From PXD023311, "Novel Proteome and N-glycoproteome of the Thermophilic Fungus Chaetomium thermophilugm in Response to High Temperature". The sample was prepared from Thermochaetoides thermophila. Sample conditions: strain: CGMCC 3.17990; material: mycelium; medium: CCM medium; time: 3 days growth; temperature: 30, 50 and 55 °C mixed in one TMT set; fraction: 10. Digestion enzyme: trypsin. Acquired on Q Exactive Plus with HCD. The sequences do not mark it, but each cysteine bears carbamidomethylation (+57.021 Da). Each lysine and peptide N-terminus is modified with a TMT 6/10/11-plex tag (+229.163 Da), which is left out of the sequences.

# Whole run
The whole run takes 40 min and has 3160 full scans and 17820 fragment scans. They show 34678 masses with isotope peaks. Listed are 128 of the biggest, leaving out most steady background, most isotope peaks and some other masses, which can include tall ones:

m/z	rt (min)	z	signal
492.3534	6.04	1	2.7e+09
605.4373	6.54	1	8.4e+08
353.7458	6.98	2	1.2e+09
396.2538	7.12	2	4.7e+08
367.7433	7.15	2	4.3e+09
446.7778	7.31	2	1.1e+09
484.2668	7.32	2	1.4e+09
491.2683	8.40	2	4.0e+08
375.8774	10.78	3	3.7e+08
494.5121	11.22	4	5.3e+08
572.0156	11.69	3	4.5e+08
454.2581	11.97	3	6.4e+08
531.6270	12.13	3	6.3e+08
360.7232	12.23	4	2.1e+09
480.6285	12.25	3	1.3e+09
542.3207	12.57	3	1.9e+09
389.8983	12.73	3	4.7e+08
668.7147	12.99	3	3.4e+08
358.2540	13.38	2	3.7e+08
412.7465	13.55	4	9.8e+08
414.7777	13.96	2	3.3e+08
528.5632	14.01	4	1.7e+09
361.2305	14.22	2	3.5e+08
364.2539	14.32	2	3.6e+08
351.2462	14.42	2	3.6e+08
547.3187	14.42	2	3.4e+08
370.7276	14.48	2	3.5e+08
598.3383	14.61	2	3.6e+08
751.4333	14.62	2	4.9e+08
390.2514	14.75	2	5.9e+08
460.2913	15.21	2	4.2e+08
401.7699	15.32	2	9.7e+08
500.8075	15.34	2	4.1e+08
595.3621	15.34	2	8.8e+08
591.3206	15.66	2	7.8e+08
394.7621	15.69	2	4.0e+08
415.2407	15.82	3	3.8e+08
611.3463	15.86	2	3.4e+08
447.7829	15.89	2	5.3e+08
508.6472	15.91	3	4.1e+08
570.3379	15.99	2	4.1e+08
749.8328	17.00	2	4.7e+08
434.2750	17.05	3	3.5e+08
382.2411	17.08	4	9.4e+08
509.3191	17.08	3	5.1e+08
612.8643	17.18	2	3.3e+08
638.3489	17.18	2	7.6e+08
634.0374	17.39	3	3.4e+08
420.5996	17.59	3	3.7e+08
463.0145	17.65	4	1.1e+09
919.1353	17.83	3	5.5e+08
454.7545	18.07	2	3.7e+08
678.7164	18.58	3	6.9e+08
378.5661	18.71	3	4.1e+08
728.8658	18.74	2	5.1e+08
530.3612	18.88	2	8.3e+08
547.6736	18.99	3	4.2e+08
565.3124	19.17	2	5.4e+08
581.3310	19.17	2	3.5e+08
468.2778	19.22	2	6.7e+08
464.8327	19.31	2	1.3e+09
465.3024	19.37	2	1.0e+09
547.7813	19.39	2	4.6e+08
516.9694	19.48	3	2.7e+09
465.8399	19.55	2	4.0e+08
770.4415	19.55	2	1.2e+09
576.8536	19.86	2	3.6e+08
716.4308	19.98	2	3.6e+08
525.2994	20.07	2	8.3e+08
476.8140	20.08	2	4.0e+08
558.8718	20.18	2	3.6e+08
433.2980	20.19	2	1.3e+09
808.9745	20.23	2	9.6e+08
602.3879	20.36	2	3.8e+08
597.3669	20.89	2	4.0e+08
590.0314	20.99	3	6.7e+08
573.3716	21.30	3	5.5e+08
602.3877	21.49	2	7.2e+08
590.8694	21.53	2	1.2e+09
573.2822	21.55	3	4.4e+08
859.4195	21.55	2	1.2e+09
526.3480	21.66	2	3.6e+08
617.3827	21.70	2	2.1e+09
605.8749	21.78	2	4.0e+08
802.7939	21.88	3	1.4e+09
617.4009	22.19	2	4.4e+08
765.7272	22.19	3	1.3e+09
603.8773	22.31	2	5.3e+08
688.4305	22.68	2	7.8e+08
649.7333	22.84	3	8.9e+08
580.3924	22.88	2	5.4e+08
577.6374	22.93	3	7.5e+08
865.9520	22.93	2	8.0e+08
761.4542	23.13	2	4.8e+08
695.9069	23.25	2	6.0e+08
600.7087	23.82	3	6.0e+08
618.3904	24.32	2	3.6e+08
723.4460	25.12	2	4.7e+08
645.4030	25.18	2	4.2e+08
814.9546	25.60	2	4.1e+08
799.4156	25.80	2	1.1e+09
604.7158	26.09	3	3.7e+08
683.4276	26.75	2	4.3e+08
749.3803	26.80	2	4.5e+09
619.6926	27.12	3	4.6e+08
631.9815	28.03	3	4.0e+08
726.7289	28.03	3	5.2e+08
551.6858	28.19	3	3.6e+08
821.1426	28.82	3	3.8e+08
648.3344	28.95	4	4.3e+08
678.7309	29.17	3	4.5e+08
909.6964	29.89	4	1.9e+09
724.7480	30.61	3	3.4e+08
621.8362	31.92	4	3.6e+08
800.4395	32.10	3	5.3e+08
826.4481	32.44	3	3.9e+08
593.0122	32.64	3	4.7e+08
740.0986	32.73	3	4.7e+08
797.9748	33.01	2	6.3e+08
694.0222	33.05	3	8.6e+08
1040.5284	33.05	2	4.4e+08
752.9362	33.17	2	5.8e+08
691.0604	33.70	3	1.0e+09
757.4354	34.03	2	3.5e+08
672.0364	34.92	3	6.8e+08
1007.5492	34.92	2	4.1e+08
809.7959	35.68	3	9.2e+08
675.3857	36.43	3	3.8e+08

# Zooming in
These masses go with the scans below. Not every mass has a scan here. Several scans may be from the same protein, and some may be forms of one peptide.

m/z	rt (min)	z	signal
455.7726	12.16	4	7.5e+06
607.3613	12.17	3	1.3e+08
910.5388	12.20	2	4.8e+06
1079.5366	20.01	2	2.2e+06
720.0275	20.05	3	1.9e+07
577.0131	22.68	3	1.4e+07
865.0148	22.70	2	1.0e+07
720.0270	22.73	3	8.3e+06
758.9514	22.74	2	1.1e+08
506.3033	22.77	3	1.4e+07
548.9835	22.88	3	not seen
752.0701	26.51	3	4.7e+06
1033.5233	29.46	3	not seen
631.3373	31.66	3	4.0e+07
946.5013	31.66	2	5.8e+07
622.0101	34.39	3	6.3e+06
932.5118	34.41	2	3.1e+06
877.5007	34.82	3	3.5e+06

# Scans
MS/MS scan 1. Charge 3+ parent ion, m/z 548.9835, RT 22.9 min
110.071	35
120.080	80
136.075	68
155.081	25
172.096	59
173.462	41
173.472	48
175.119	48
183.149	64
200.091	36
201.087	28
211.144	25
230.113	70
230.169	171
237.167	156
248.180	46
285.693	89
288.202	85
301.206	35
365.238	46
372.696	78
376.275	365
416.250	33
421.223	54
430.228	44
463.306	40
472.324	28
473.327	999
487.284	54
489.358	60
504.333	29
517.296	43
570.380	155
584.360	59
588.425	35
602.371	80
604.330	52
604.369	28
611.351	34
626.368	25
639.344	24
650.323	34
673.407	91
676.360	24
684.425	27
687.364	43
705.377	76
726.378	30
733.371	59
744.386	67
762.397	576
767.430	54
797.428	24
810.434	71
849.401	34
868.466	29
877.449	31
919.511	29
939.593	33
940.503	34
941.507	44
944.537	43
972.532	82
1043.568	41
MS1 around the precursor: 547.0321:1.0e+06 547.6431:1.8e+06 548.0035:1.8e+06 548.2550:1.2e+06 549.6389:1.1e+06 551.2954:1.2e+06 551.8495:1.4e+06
Peptide matches:
* WTSTGPLAEPK [secure]
Assigned peaks:
155.081 internal-GP
183.149 internal-PL-CO
201.087 internal-AE
211.144 internal-PL
230.169 intact tag
237.167 y2^2
376.275 y1
416.250 b1
473.327 y2
517.296 b2
584.360 y3-H2O
602.371 y3
604.330 b3
673.407 y4
687.364 b4-H2O
705.377 b4
744.386 b5-H2O
762.397 b5
944.537 a7
972.532 b7
1043.568 b8

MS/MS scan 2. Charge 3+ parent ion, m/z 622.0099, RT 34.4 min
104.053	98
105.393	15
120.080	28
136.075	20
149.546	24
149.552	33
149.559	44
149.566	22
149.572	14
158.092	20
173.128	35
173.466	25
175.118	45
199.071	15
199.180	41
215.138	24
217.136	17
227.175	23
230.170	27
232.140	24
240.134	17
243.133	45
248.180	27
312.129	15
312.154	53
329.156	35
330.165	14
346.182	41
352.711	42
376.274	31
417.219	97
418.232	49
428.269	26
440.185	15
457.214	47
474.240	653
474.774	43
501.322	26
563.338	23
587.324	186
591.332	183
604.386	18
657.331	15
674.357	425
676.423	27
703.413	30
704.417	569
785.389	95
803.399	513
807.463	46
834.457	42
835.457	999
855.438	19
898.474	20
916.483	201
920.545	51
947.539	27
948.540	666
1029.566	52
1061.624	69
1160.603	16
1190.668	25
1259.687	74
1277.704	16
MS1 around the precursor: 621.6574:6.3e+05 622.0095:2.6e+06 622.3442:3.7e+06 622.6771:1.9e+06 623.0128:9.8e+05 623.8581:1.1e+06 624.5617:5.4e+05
Peptide matches:
* PTYLMLIESIGANGR [secure]
Assigned peaks:
104.053 immonium M
136.075 immonium Y
158.092 y1-NH3
175.118 y1
199.180 internal-LI-CO
215.138 internal-IE-CO
227.175 internal-LI
230.170 intact tag
232.140 y2
243.133 internal-IE
312.154 internal-IES-H2O
329.156 y3-NH3
330.165 internal-IES
346.182 y3
417.219 y4
428.269 b2
457.214 y5-NH3
474.240 y5
563.338 a3
587.324 y6
591.332 b3
657.331 y7-NH3
674.357 y7
676.423 a4
704.417 b4
785.389 y8-H2O
803.399 y8
807.463 a5
835.457 b5
898.474 y9-H2O
916.483 y9
920.545 a6
948.540 b6
1029.566 y10
1061.624 b7
1160.603 y11
1190.668 b8
1259.687 b9-H2O
1277.704 b9

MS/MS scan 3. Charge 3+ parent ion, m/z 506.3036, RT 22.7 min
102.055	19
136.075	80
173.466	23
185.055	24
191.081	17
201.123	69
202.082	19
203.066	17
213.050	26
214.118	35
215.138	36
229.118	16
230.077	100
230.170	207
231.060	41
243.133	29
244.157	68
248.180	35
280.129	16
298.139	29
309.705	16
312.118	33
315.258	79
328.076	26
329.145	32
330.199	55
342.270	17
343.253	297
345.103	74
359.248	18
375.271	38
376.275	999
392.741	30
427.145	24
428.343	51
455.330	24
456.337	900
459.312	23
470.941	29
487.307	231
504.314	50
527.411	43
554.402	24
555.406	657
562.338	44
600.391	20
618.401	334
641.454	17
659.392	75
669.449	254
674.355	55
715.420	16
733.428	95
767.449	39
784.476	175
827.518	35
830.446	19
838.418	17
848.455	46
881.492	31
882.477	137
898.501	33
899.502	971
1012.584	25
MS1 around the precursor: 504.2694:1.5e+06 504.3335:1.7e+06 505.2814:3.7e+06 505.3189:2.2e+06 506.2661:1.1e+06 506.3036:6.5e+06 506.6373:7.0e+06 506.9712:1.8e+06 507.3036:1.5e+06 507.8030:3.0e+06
Peptide matches:
* IIVNDDLEK [secure]
Assigned peaks:
102.055 immonium E
201.123 internal-DL-CO
202.082 internal-ND-CO
203.066 internal-DD-CO
214.118 internal-VN
215.138 internal-LE-CO
229.118 internal-DL
230.077 internal-ND
230.170 intact tag
231.060 internal-DD
243.133 internal-LE
244.157 y2-H2O^2
309.705 y3^2
315.258 a1
329.145 internal-VND
343.253 b1
345.103 internal-NDD
359.248 y1-NH3
376.275 y1
428.343 a2
456.337 b2
487.307 y2-H2O
527.411 a3
555.406 b3
600.391 y3-H2O
618.401 y3
641.454 a4
669.449 b4
715.420 y4-H2O
733.428 y4
767.449 b5-NH3
784.476 b5
830.446 y5-H2O
848.455 y5
881.492 b6-H2O
882.477 b6-NH3
899.502 b6
1012.584 b7

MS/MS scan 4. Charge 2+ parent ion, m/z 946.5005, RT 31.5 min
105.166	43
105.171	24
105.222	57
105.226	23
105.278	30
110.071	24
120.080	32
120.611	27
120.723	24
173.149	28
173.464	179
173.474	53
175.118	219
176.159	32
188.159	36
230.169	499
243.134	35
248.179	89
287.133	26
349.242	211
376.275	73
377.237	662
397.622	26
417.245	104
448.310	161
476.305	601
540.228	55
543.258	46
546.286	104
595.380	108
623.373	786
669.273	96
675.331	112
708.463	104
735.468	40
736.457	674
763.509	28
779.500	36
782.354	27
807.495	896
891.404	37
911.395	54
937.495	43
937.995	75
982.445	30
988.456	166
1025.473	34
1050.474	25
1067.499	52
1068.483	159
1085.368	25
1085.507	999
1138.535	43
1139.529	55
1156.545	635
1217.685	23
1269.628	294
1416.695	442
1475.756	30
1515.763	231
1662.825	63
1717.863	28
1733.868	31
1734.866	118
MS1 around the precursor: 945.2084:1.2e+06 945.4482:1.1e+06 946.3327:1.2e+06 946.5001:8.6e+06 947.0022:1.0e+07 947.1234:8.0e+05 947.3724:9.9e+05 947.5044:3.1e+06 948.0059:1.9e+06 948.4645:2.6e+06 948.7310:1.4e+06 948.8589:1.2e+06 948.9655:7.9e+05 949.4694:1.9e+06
Peptide matches:
* FVFIAPPSEEELER [secure]
Assigned peaks:
120.080 immonium F
175.118 y1
230.169 intact tag
243.134 internal-EL
287.133 y2-NH3
349.242 a1
377.237 b1
417.245 y3
448.310 a2
476.305 b2
540.228 internal-PPSEE
543.258 y9^2
546.286 y4
595.380 a3
623.373 b3
669.273 internal-PPSEEE
675.331 y5
708.463 a4
736.457 b4
779.500 a5
807.495 b5
891.404 y7
937.495 parent-H2O^2
937.995 parent-NH3^2
988.456 y8
1067.499 y9-H2O
1068.483 y9-NH3
1085.507 y9
1138.535 y10-H2O
1139.529 y10-H2O M+1
1156.545 y10
1269.628 y11
1416.695 y12
1475.756 b11
1515.763 y13

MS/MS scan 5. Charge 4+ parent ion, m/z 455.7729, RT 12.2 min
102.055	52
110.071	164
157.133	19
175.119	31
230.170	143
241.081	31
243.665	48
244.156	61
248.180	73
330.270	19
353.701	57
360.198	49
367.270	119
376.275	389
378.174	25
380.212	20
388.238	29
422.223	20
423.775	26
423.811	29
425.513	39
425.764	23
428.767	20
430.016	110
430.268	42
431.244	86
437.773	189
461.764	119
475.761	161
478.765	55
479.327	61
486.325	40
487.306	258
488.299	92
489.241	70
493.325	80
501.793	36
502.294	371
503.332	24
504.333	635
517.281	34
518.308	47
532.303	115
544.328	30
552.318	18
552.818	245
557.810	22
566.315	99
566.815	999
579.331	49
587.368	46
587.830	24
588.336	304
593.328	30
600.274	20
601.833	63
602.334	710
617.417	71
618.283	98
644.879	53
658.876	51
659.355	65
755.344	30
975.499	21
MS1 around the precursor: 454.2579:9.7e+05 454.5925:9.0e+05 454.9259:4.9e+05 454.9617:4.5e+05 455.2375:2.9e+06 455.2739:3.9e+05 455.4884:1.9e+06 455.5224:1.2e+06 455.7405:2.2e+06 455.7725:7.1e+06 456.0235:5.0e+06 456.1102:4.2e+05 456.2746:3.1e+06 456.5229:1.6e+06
Peptide matches:
* GTEKEEAIQK [secure]
Assigned peaks:
102.055 immonium E
230.170 intact tag
244.156 y2-NH3^2
376.275 y1
388.238 b2
428.767 b4-H2O^2
437.773 b4^2
486.325 y2-H2O
487.306 y2-NH3
502.294 b5^2
504.333 y2
517.281 b3
557.810 b6-H2O^2
566.815 b6^2
593.328 b7-H2O^2
602.334 b7^2
617.417 y3
658.876 b8^2

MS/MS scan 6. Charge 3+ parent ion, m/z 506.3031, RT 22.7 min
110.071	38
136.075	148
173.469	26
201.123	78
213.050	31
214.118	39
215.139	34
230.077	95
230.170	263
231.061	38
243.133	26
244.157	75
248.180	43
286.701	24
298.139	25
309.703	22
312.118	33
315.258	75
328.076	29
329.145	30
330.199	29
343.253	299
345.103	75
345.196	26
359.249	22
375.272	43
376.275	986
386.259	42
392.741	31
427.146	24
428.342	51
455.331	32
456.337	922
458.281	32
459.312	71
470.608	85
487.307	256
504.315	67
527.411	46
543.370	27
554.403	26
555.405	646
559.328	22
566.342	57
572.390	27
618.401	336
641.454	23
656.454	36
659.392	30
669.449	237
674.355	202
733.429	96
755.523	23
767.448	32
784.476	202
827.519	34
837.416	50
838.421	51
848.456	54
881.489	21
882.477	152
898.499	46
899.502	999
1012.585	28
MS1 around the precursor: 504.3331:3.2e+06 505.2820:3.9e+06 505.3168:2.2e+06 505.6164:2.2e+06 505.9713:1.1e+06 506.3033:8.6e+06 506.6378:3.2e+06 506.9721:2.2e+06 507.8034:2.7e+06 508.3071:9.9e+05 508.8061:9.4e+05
The same precursor as scan 3 and at about the same time. Recurring here: scan 3's b5, b6, b7, y1, y3, y3^2, y4 and y5.
Peptide matches:
* IIVNDDLEK [secure]
Assigned peaks:
214.118 internal-VN
215.139 internal-LE-CO
230.077 internal-ND
230.170 intact tag
231.061 internal-DD
243.133 internal-LE
244.157 y2-H2O^2
309.703 y3^2
315.258 a1
329.145 internal-VND
343.253 b1
345.103 internal-NDD
359.249 y1-NH3
376.275 y1
428.342 a2
456.337 b2
487.307 y2-H2O
527.411 a3
555.405 b3
618.401 y3
641.454 a4
669.449 b4
733.429 y4
767.448 b5-NH3
784.476 b5
848.456 y5
881.489 b6-H2O
882.477 b6-NH3
899.502 b6
1012.585 b7

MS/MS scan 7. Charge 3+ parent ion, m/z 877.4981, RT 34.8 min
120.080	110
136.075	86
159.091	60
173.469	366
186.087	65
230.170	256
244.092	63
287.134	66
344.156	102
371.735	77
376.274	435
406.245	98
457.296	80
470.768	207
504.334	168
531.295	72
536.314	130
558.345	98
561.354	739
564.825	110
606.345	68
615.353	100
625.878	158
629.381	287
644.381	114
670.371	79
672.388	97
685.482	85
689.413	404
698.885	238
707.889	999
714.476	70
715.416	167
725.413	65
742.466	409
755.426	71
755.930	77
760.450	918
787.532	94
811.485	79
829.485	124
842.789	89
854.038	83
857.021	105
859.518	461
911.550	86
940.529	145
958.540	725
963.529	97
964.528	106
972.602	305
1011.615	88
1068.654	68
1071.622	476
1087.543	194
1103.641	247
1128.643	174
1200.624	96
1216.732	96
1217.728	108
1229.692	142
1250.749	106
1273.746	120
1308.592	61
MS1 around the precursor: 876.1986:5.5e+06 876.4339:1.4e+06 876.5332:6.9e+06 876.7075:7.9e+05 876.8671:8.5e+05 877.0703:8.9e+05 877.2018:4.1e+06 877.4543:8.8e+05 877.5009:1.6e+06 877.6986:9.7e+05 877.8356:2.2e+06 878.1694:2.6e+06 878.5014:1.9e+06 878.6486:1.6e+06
Peptide matches:
* GAVTALSEIGTQGLMLVAQGQK [secure]
Assigned peaks:
186.087 internal-QG
230.170 intact tag
287.134 internal-GTQ
344.156 internal-GTQG
376.274 y1
457.296 b3
504.334 y2
558.345 b4
561.354 y3
629.381 b5
672.388 y4-NH3
689.413 y4
742.466 b6
760.450 y5
811.485 b7-H2O
859.518 y6
940.529 b8-H2O
958.540 b8
972.602 y7
1071.622 b9
1103.641 y8
1128.643 b10
1216.732 y9
1217.728 y9 M+1
1229.692 b11
1273.746 y10

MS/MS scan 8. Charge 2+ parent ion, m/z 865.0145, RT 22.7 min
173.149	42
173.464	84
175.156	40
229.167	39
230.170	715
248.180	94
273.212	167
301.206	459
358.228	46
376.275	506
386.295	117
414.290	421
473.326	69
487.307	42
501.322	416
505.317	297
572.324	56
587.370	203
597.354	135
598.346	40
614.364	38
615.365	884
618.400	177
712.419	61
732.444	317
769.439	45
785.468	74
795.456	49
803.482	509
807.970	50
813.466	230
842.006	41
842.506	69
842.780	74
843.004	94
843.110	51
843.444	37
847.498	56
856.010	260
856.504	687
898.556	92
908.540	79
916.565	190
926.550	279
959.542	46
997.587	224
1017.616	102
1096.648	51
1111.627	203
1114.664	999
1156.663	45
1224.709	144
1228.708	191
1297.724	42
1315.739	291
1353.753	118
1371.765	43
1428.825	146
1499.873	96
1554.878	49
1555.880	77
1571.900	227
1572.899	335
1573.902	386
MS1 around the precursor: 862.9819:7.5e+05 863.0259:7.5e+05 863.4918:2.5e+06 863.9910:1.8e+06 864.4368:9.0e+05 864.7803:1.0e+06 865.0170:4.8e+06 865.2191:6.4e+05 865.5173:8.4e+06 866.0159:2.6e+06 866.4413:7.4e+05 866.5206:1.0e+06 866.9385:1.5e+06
Peptide matches:
* ALSNPTLANIEK [secure]
Assigned peaks:
230.170 intact tag
273.212 a1
301.206 b1
376.275 y1
386.295 a2
414.290 b2
473.326 a3
487.307 y2-H2O
501.322 b3
505.317 y2
587.370 a4
597.354 b4-H2O
615.365 b4
618.400 y3
712.419 b5
732.444 y4
785.468 y5-H2O
795.456 b6-H2O
803.482 y5
813.466 b6
856.010 parent-H2O^2
856.504 parent-NH3^2
898.556 y6-H2O
908.540 b7-H2O
916.565 y6
926.550 b7
997.587 b8
1017.616 y7
1096.648 y8-H2O
1111.627 b9
1114.664 y8
1224.709 b10
1228.708 y9
1297.724 y10-H2O
1315.739 y10
1353.753 b11
1428.825 y11

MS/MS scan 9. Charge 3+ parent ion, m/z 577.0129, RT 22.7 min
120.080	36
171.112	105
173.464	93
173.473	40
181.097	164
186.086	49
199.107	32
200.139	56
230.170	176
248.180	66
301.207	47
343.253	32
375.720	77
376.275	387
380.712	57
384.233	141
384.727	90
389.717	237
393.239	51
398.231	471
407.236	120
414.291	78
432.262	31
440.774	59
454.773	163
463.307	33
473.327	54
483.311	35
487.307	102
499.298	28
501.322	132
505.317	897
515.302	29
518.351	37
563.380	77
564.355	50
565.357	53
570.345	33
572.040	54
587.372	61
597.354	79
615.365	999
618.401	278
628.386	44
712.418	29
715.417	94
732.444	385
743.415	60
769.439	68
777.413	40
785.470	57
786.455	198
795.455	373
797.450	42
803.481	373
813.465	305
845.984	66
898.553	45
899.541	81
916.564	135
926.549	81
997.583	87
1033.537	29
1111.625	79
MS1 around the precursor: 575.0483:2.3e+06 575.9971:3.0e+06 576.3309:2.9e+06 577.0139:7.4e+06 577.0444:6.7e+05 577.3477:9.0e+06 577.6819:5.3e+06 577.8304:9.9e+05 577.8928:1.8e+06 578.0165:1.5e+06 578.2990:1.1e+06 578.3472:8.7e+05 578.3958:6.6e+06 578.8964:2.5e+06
The same neutral mass as scan 8, at another charge and at about the same time. Shared peaks include that scan's b8, b9, y1, y2, y3, y4, y5 and y6.
Peptide matches:
* ALSNPTLANIEK [secure]
Assigned peaks:
171.112 internal-PT-CO
181.097 internal-PT-H2O
186.086 internal-AN
199.107 internal-PT
230.170 intact tag
301.207 b1
376.275 y1
393.239 y5-H2O^2
414.291 b2
473.327 a3
483.311 b3-H2O
487.307 y2-H2O
501.322 b3
505.317 y2
587.372 a4
597.354 b4-H2O
615.365 b4
618.401 y3
712.418 b5
715.417 y4-NH3
732.444 y4
785.470 y5-H2O
786.455 y5-NH3
795.455 b6-H2O
803.481 y5
813.465 b6
898.553 y6-H2O
899.541 y6-NH3
916.564 y6
926.549 b7
997.583 b8
1111.625 b9

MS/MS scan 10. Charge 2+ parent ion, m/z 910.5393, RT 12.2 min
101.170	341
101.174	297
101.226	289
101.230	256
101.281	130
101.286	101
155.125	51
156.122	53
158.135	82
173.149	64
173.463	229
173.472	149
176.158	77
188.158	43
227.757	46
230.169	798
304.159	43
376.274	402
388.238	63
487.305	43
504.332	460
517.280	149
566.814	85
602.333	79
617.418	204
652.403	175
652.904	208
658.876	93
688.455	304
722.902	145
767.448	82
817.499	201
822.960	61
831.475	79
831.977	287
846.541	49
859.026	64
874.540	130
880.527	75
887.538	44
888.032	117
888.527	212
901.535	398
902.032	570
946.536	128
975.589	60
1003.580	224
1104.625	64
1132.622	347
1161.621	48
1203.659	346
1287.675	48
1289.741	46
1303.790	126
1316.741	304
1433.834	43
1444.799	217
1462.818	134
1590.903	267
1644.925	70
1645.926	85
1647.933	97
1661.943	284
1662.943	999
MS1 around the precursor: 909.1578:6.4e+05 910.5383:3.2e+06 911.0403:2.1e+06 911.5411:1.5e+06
Same neutral mass as scan 5, at another charge and at about the same time. The peaks in common include that scan's b2, b3, b6^2, b7^2, b8^2, y1, y2 and y3.
Peptide matches:
* GTEKEEAIQK [secure]
Assigned peaks:
230.169 intact tag
376.274 y1
388.238 b2
487.305 y2-NH3
504.332 y2
517.280 b3
566.814 b6^2
602.333 b7^2
617.418 y3
652.403 y7^2
652.904 y7^2 M+1
658.876 b8^2
688.455 y4
722.902 b9^2
767.448 y9^2
817.499 y5
846.541 a4
874.540 b4
901.535 parent-H2O^2
902.032 parent-NH3^2
946.536 y6
975.589 a5
1003.580 b5
1104.625 a6
1132.622 b6
1203.659 b7
1303.790 y7
1316.741 b8
1444.799 b9

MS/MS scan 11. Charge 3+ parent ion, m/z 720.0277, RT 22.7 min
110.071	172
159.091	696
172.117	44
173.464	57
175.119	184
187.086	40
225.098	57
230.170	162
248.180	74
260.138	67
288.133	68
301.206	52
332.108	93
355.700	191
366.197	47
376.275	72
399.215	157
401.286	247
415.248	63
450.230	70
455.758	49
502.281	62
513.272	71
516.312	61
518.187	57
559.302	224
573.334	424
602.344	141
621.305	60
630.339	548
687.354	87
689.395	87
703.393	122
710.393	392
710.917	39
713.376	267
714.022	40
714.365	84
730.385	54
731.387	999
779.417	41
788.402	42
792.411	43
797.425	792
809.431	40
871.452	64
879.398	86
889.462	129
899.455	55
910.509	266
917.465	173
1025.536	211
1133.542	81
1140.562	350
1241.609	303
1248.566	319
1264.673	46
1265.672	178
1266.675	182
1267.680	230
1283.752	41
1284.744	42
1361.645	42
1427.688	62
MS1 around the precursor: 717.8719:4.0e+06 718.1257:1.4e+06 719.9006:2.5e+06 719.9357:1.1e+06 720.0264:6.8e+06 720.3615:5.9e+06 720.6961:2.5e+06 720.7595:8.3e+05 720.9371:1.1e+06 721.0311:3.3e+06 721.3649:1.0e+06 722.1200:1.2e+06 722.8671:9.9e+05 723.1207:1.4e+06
Peptide matches:
* ANSGATWTN(deam)DISHGDLIR [secure]
Assigned peaks:
110.071 immonium H
159.091 immonium W
175.119 y1
225.098 internal-SH
230.170 intact tag
260.138 internal-TW-CO
288.133 internal-TW
301.206 b1
332.108 internal-TN(deam)D
355.700 y6^2
399.215 y7^2
401.286 y3
415.248 b2
455.758 y8^2
502.281 b3
513.272 y9^2
516.312 y4
518.187 internal-WTN(deam)D
559.302 b4
573.334 y5
602.344 a5
621.305 y11^2
630.339 b5
703.393 a6
710.393 y6
713.376 b6-H2O
714.022 parent-H2O^3
731.387 b6
779.417 y7-H2O
797.425 y7
879.398 b15^2
899.455 b7-H2O
910.509 y8
917.465 b7
1025.536 y9
1133.542 b9
1140.562 y10
1241.609 y11
1248.566 b10
1361.645 b11
1427.688 y12

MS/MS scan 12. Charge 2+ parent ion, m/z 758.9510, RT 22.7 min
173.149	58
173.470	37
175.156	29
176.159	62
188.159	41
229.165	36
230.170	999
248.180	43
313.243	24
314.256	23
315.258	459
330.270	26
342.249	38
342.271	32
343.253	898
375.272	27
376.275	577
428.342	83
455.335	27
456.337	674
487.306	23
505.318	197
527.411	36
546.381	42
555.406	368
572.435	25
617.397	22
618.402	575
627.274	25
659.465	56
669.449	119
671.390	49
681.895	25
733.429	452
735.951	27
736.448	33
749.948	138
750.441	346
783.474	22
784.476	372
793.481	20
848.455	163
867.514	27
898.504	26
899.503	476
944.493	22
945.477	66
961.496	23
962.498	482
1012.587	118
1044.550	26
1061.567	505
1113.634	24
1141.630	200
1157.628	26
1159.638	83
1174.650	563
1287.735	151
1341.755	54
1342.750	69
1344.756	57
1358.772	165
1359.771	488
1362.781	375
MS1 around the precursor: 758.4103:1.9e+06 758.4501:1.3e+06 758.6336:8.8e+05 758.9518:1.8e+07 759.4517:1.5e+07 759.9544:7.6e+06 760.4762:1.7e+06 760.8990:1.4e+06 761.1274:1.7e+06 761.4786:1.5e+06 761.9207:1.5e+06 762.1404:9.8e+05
Same neutral mass as scan 6, in a different charge state and at about the same time. Recurring here: that scan's b4, b5, b6, b7, y1, y3, y4 and y5.
Peptide matches:
* IIVNDDLEK [secure]
Assigned peaks:
230.170 intact tag
315.258 a1
343.253 b1
376.275 y1
428.342 a2
456.337 b2
487.306 y2-H2O
505.318 y2
527.411 a3
555.406 b3
618.402 y3
669.449 b4
733.429 y4
749.948 parent-H2O^2
750.441 parent-NH3^2
784.476 b5
848.455 y5
899.503 b6
944.493 y6-H2O
945.477 y6-NH3
962.498 y6
1012.587 b7
1044.550 y7-NH3
1061.567 y7
1113.634 a8
1141.630 b8
1157.628 y8-NH3
1174.650 y8

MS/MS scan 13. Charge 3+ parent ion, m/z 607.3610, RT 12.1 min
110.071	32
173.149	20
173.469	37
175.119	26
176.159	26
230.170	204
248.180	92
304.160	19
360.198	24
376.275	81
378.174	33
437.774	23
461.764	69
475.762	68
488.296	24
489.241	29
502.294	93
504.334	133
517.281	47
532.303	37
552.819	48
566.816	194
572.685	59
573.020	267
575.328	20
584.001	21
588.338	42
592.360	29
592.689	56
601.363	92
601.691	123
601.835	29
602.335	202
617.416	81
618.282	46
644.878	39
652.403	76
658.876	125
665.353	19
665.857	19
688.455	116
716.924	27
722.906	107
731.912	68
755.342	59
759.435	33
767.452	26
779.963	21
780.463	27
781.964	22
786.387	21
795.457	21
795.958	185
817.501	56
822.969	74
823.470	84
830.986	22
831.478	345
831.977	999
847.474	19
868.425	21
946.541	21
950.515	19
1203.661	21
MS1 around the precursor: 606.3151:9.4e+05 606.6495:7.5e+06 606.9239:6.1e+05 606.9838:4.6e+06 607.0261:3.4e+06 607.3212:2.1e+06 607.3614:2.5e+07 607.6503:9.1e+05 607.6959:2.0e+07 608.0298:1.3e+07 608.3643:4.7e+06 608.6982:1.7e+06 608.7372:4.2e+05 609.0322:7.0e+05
The same neutral mass as scan 5, at another charge and at about the same time. Recurring here: scan 5's b4^2, b5^2, b6^2, b7^2, b8^2, y1, y2 and y3.
Peptide matches:
* GTEKEEAIQK [secure]
Assigned peaks:
230.170 intact tag
376.275 y1
437.774 b4^2
502.294 b5^2
504.334 y2
517.281 b3
566.816 b6^2
601.363 parent-H2O^3
601.691 parent-NH3^3
602.335 b7^2
617.416 y3
652.403 y7^2
658.876 b8^2
688.455 y4
716.924 y8^2
722.906 b9^2
767.452 y9^2
817.501 y5
946.541 y6
1203.661 b7

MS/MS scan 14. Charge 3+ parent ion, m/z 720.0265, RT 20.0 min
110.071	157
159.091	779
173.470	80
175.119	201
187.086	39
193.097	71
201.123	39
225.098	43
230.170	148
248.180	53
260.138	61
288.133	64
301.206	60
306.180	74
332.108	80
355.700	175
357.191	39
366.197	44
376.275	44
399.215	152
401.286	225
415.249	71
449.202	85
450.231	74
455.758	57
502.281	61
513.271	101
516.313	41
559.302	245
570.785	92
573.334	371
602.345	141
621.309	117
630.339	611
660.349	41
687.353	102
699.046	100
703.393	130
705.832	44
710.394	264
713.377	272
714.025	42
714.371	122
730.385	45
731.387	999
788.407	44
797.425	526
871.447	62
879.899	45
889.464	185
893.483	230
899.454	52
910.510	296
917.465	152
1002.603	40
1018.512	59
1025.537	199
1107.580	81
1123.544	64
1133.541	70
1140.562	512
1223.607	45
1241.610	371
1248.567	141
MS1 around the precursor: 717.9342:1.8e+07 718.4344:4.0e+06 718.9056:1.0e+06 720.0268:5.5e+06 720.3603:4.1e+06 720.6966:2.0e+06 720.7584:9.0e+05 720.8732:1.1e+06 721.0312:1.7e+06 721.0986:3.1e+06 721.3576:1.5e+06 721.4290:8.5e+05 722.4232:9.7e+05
Same precursor as scan 11, but 3 min earlier. Shared peaks include that scan's y7^2, y8, y8^2, y9, y9^2, y10, y11 and y11^2.
Peptide matches:
* ANSGATWTN(deam)DISHGDLIR [secure]
Assigned peaks:
110.071 immonium H
159.091 immonium W
175.119 y1
201.123 internal-IS
225.098 internal-SH
230.170 intact tag
260.138 internal-TW-CO
288.133 internal-TW
301.206 b1
332.108 internal-TN(deam)D
355.700 y6^2
399.215 y7^2
401.286 y3
415.249 b2
455.758 y8^2
502.281 b3
513.271 y9^2
516.313 y4
559.302 b4
570.785 y10^2
573.334 y5
602.345 a5
621.309 y11^2
630.339 b5
703.393 a6
705.832 y12-NH3^2
710.394 y6
713.377 b6-H2O
714.025 parent-H2O^3
731.387 b6
797.425 y7
893.483 y8-NH3
899.454 b7-H2O
910.510 y8
917.465 b7
1018.512 b8
1025.537 y9
1123.544 y10-NH3
1133.541 b9
1140.562 y10
1223.607 y11-H2O
1241.610 y11
1248.567 b10

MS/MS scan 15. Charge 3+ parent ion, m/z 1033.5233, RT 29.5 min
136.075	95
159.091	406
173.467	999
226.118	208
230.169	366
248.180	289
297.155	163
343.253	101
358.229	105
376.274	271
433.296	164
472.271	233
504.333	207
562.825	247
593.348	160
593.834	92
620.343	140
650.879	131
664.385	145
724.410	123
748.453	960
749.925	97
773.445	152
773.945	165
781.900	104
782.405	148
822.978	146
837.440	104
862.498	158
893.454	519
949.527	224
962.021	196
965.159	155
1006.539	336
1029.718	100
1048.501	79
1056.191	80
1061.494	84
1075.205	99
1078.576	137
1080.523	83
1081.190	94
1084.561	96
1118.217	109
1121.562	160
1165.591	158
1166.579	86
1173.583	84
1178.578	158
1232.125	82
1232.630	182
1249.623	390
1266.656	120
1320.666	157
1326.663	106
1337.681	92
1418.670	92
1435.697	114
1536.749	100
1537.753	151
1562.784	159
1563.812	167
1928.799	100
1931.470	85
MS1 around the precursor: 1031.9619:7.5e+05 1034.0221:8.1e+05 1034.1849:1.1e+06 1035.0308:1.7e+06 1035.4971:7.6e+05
Peptide matches:
* SYIANDLN(deam)GAWTPQATSESNPFAGK [secure]
Assigned peaks:
136.075 immonium Y
159.091 immonium W
226.118 internal-PQ
230.169 intact tag
297.155 internal-PQA
376.274 y1
433.296 y2
504.333 y3
593.348 b3
664.385 b4
748.453 y5
781.900 y13^2
782.405 y13^2 M+1
862.498 y6
893.454 b6
949.527 y7
1006.539 b7
1078.576 y8
1121.562 b8
1165.591 y9
1178.578 b9
1249.623 b10
1266.656 y10
1320.666 y11-NH3
1337.681 y11
1418.670 b11-NH3
1435.697 b11
1536.749 b12
1537.753 b12 M+1
1562.784 y13

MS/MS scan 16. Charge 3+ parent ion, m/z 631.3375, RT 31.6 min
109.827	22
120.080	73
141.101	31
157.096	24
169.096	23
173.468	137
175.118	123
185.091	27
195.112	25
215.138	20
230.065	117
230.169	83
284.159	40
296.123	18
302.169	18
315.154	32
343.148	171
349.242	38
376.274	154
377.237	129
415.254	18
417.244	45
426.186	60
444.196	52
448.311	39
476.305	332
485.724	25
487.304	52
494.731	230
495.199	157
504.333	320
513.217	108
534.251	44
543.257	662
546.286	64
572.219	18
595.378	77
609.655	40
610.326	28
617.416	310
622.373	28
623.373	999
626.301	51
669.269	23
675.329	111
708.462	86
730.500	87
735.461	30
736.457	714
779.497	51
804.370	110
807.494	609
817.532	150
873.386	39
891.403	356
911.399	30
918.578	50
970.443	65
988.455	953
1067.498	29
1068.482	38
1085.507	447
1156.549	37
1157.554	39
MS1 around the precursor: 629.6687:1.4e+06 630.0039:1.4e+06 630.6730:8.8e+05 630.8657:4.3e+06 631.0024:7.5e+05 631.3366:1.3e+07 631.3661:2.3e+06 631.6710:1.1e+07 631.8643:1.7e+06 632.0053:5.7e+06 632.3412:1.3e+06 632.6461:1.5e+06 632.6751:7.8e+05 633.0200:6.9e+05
The same neutral mass as scan 4, at another charge and at about the same time. Shared peaks include scan 4's y3, y4, y5, y7, y8, y9, y9^2 and y10.
Peptide matches:
* FVFIAPPSEEELER [secure]
Assigned peaks:
120.080 immonium F
141.101 internal-AP-CO
157.096 internal-PS-CO
169.096 internal-AP
175.118 y1
185.091 internal-PS
195.112 internal-PP
230.169 intact tag
349.242 a1
377.237 b1
417.244 y3
448.311 a2
476.305 b2
485.724 y8-H2O^2
494.731 y8^2
534.251 y9-H2O^2
543.257 y9^2
546.286 y4
572.219 internal-PSEEE
595.378 a3
623.373 b3
669.269 internal-PPSEEE
675.329 y5
708.462 a4
736.457 b4
779.497 a5
804.370 y6
807.494 b5
873.386 y7-H2O
891.403 y7
970.443 y8-H2O
988.455 y8
1067.498 y9-H2O
1068.482 y9-NH3
1085.507 y9
1156.549 y10
1157.554 y10 M+1

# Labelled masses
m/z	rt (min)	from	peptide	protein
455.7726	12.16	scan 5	GTEKEEAIQK	Guanylate kinase (G0S705)
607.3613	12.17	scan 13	GTEKEEAIQK	Guanylate kinase (G0S705)
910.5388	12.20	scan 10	GTEKEEAIQK	Guanylate kinase (G0S705)
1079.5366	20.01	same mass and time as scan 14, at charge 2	ANSGATWTN(deam)DISHGDLIR	Alpha-L-arabinofuranosidase (G0S6F6)
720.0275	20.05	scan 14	ANSGATWTN(deam)DISHGDLIR	Alpha-L-arabinofuranosidase (G0S6F6)
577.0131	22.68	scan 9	ALSNPTLANIEK	Cytochrome c oxidase polypeptide V (G0RZ05)
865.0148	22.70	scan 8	ALSNPTLANIEK	Cytochrome c oxidase polypeptide V (G0RZ05)
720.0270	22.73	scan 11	ANSGATWTN(deam)DISHGDLIR	Alpha-L-arabinofuranosidase (G0S6F6)
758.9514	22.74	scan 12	IIVNDDLEK	Guanylate kinase (G0S705)
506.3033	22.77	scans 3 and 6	IIVNDDLEK	Guanylate kinase (G0S705)
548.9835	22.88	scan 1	WTSTGPLAEPK	Alpha-L-arabinofuranosidase (G0S6F6)
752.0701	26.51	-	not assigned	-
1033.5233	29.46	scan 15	SYIANDLN(deam)GAWTPQATSESNPFAGK	Alpha-L-arabinofuranosidase (G0S6F6)
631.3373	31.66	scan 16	FVFIAPPSEEELER	Guanylate kinase (G0S705)
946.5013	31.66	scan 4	FVFIAPPSEEELER	Guanylate kinase (G0S705)
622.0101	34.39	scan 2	PTYLMLIESIGANGR	Alpha-L-arabinofuranosidase (G0S6F6)
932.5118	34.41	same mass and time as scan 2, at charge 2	PTYLMLIESIGANGR	Alpha-L-arabinofuranosidase (G0S6F6)
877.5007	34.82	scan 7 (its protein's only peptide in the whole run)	GAVTALSEIGTQGLMLVAQGQK	Protein CFT1 (G0SCW0) (rests on one peptide)

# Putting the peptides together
- Scans 1, 2, 11, 14 and 15: 4 peptides of Alpha-L-arabinofuranosidase (CTHT_0034750, G0S6F6, Chaetomium thermophilum). These scans cover residues 37-47, 226-240 and 244-286 of its 1022 residues.
- Scans 3, 4, 5, 6, 10, 12, 13 and 16: 3 peptides of Guanylate kinase (CTHT_0035690, G0S705, Chaetomium thermophilum). These scans cover residues 123-136, 142-151 and 172-180 of its 197 residues.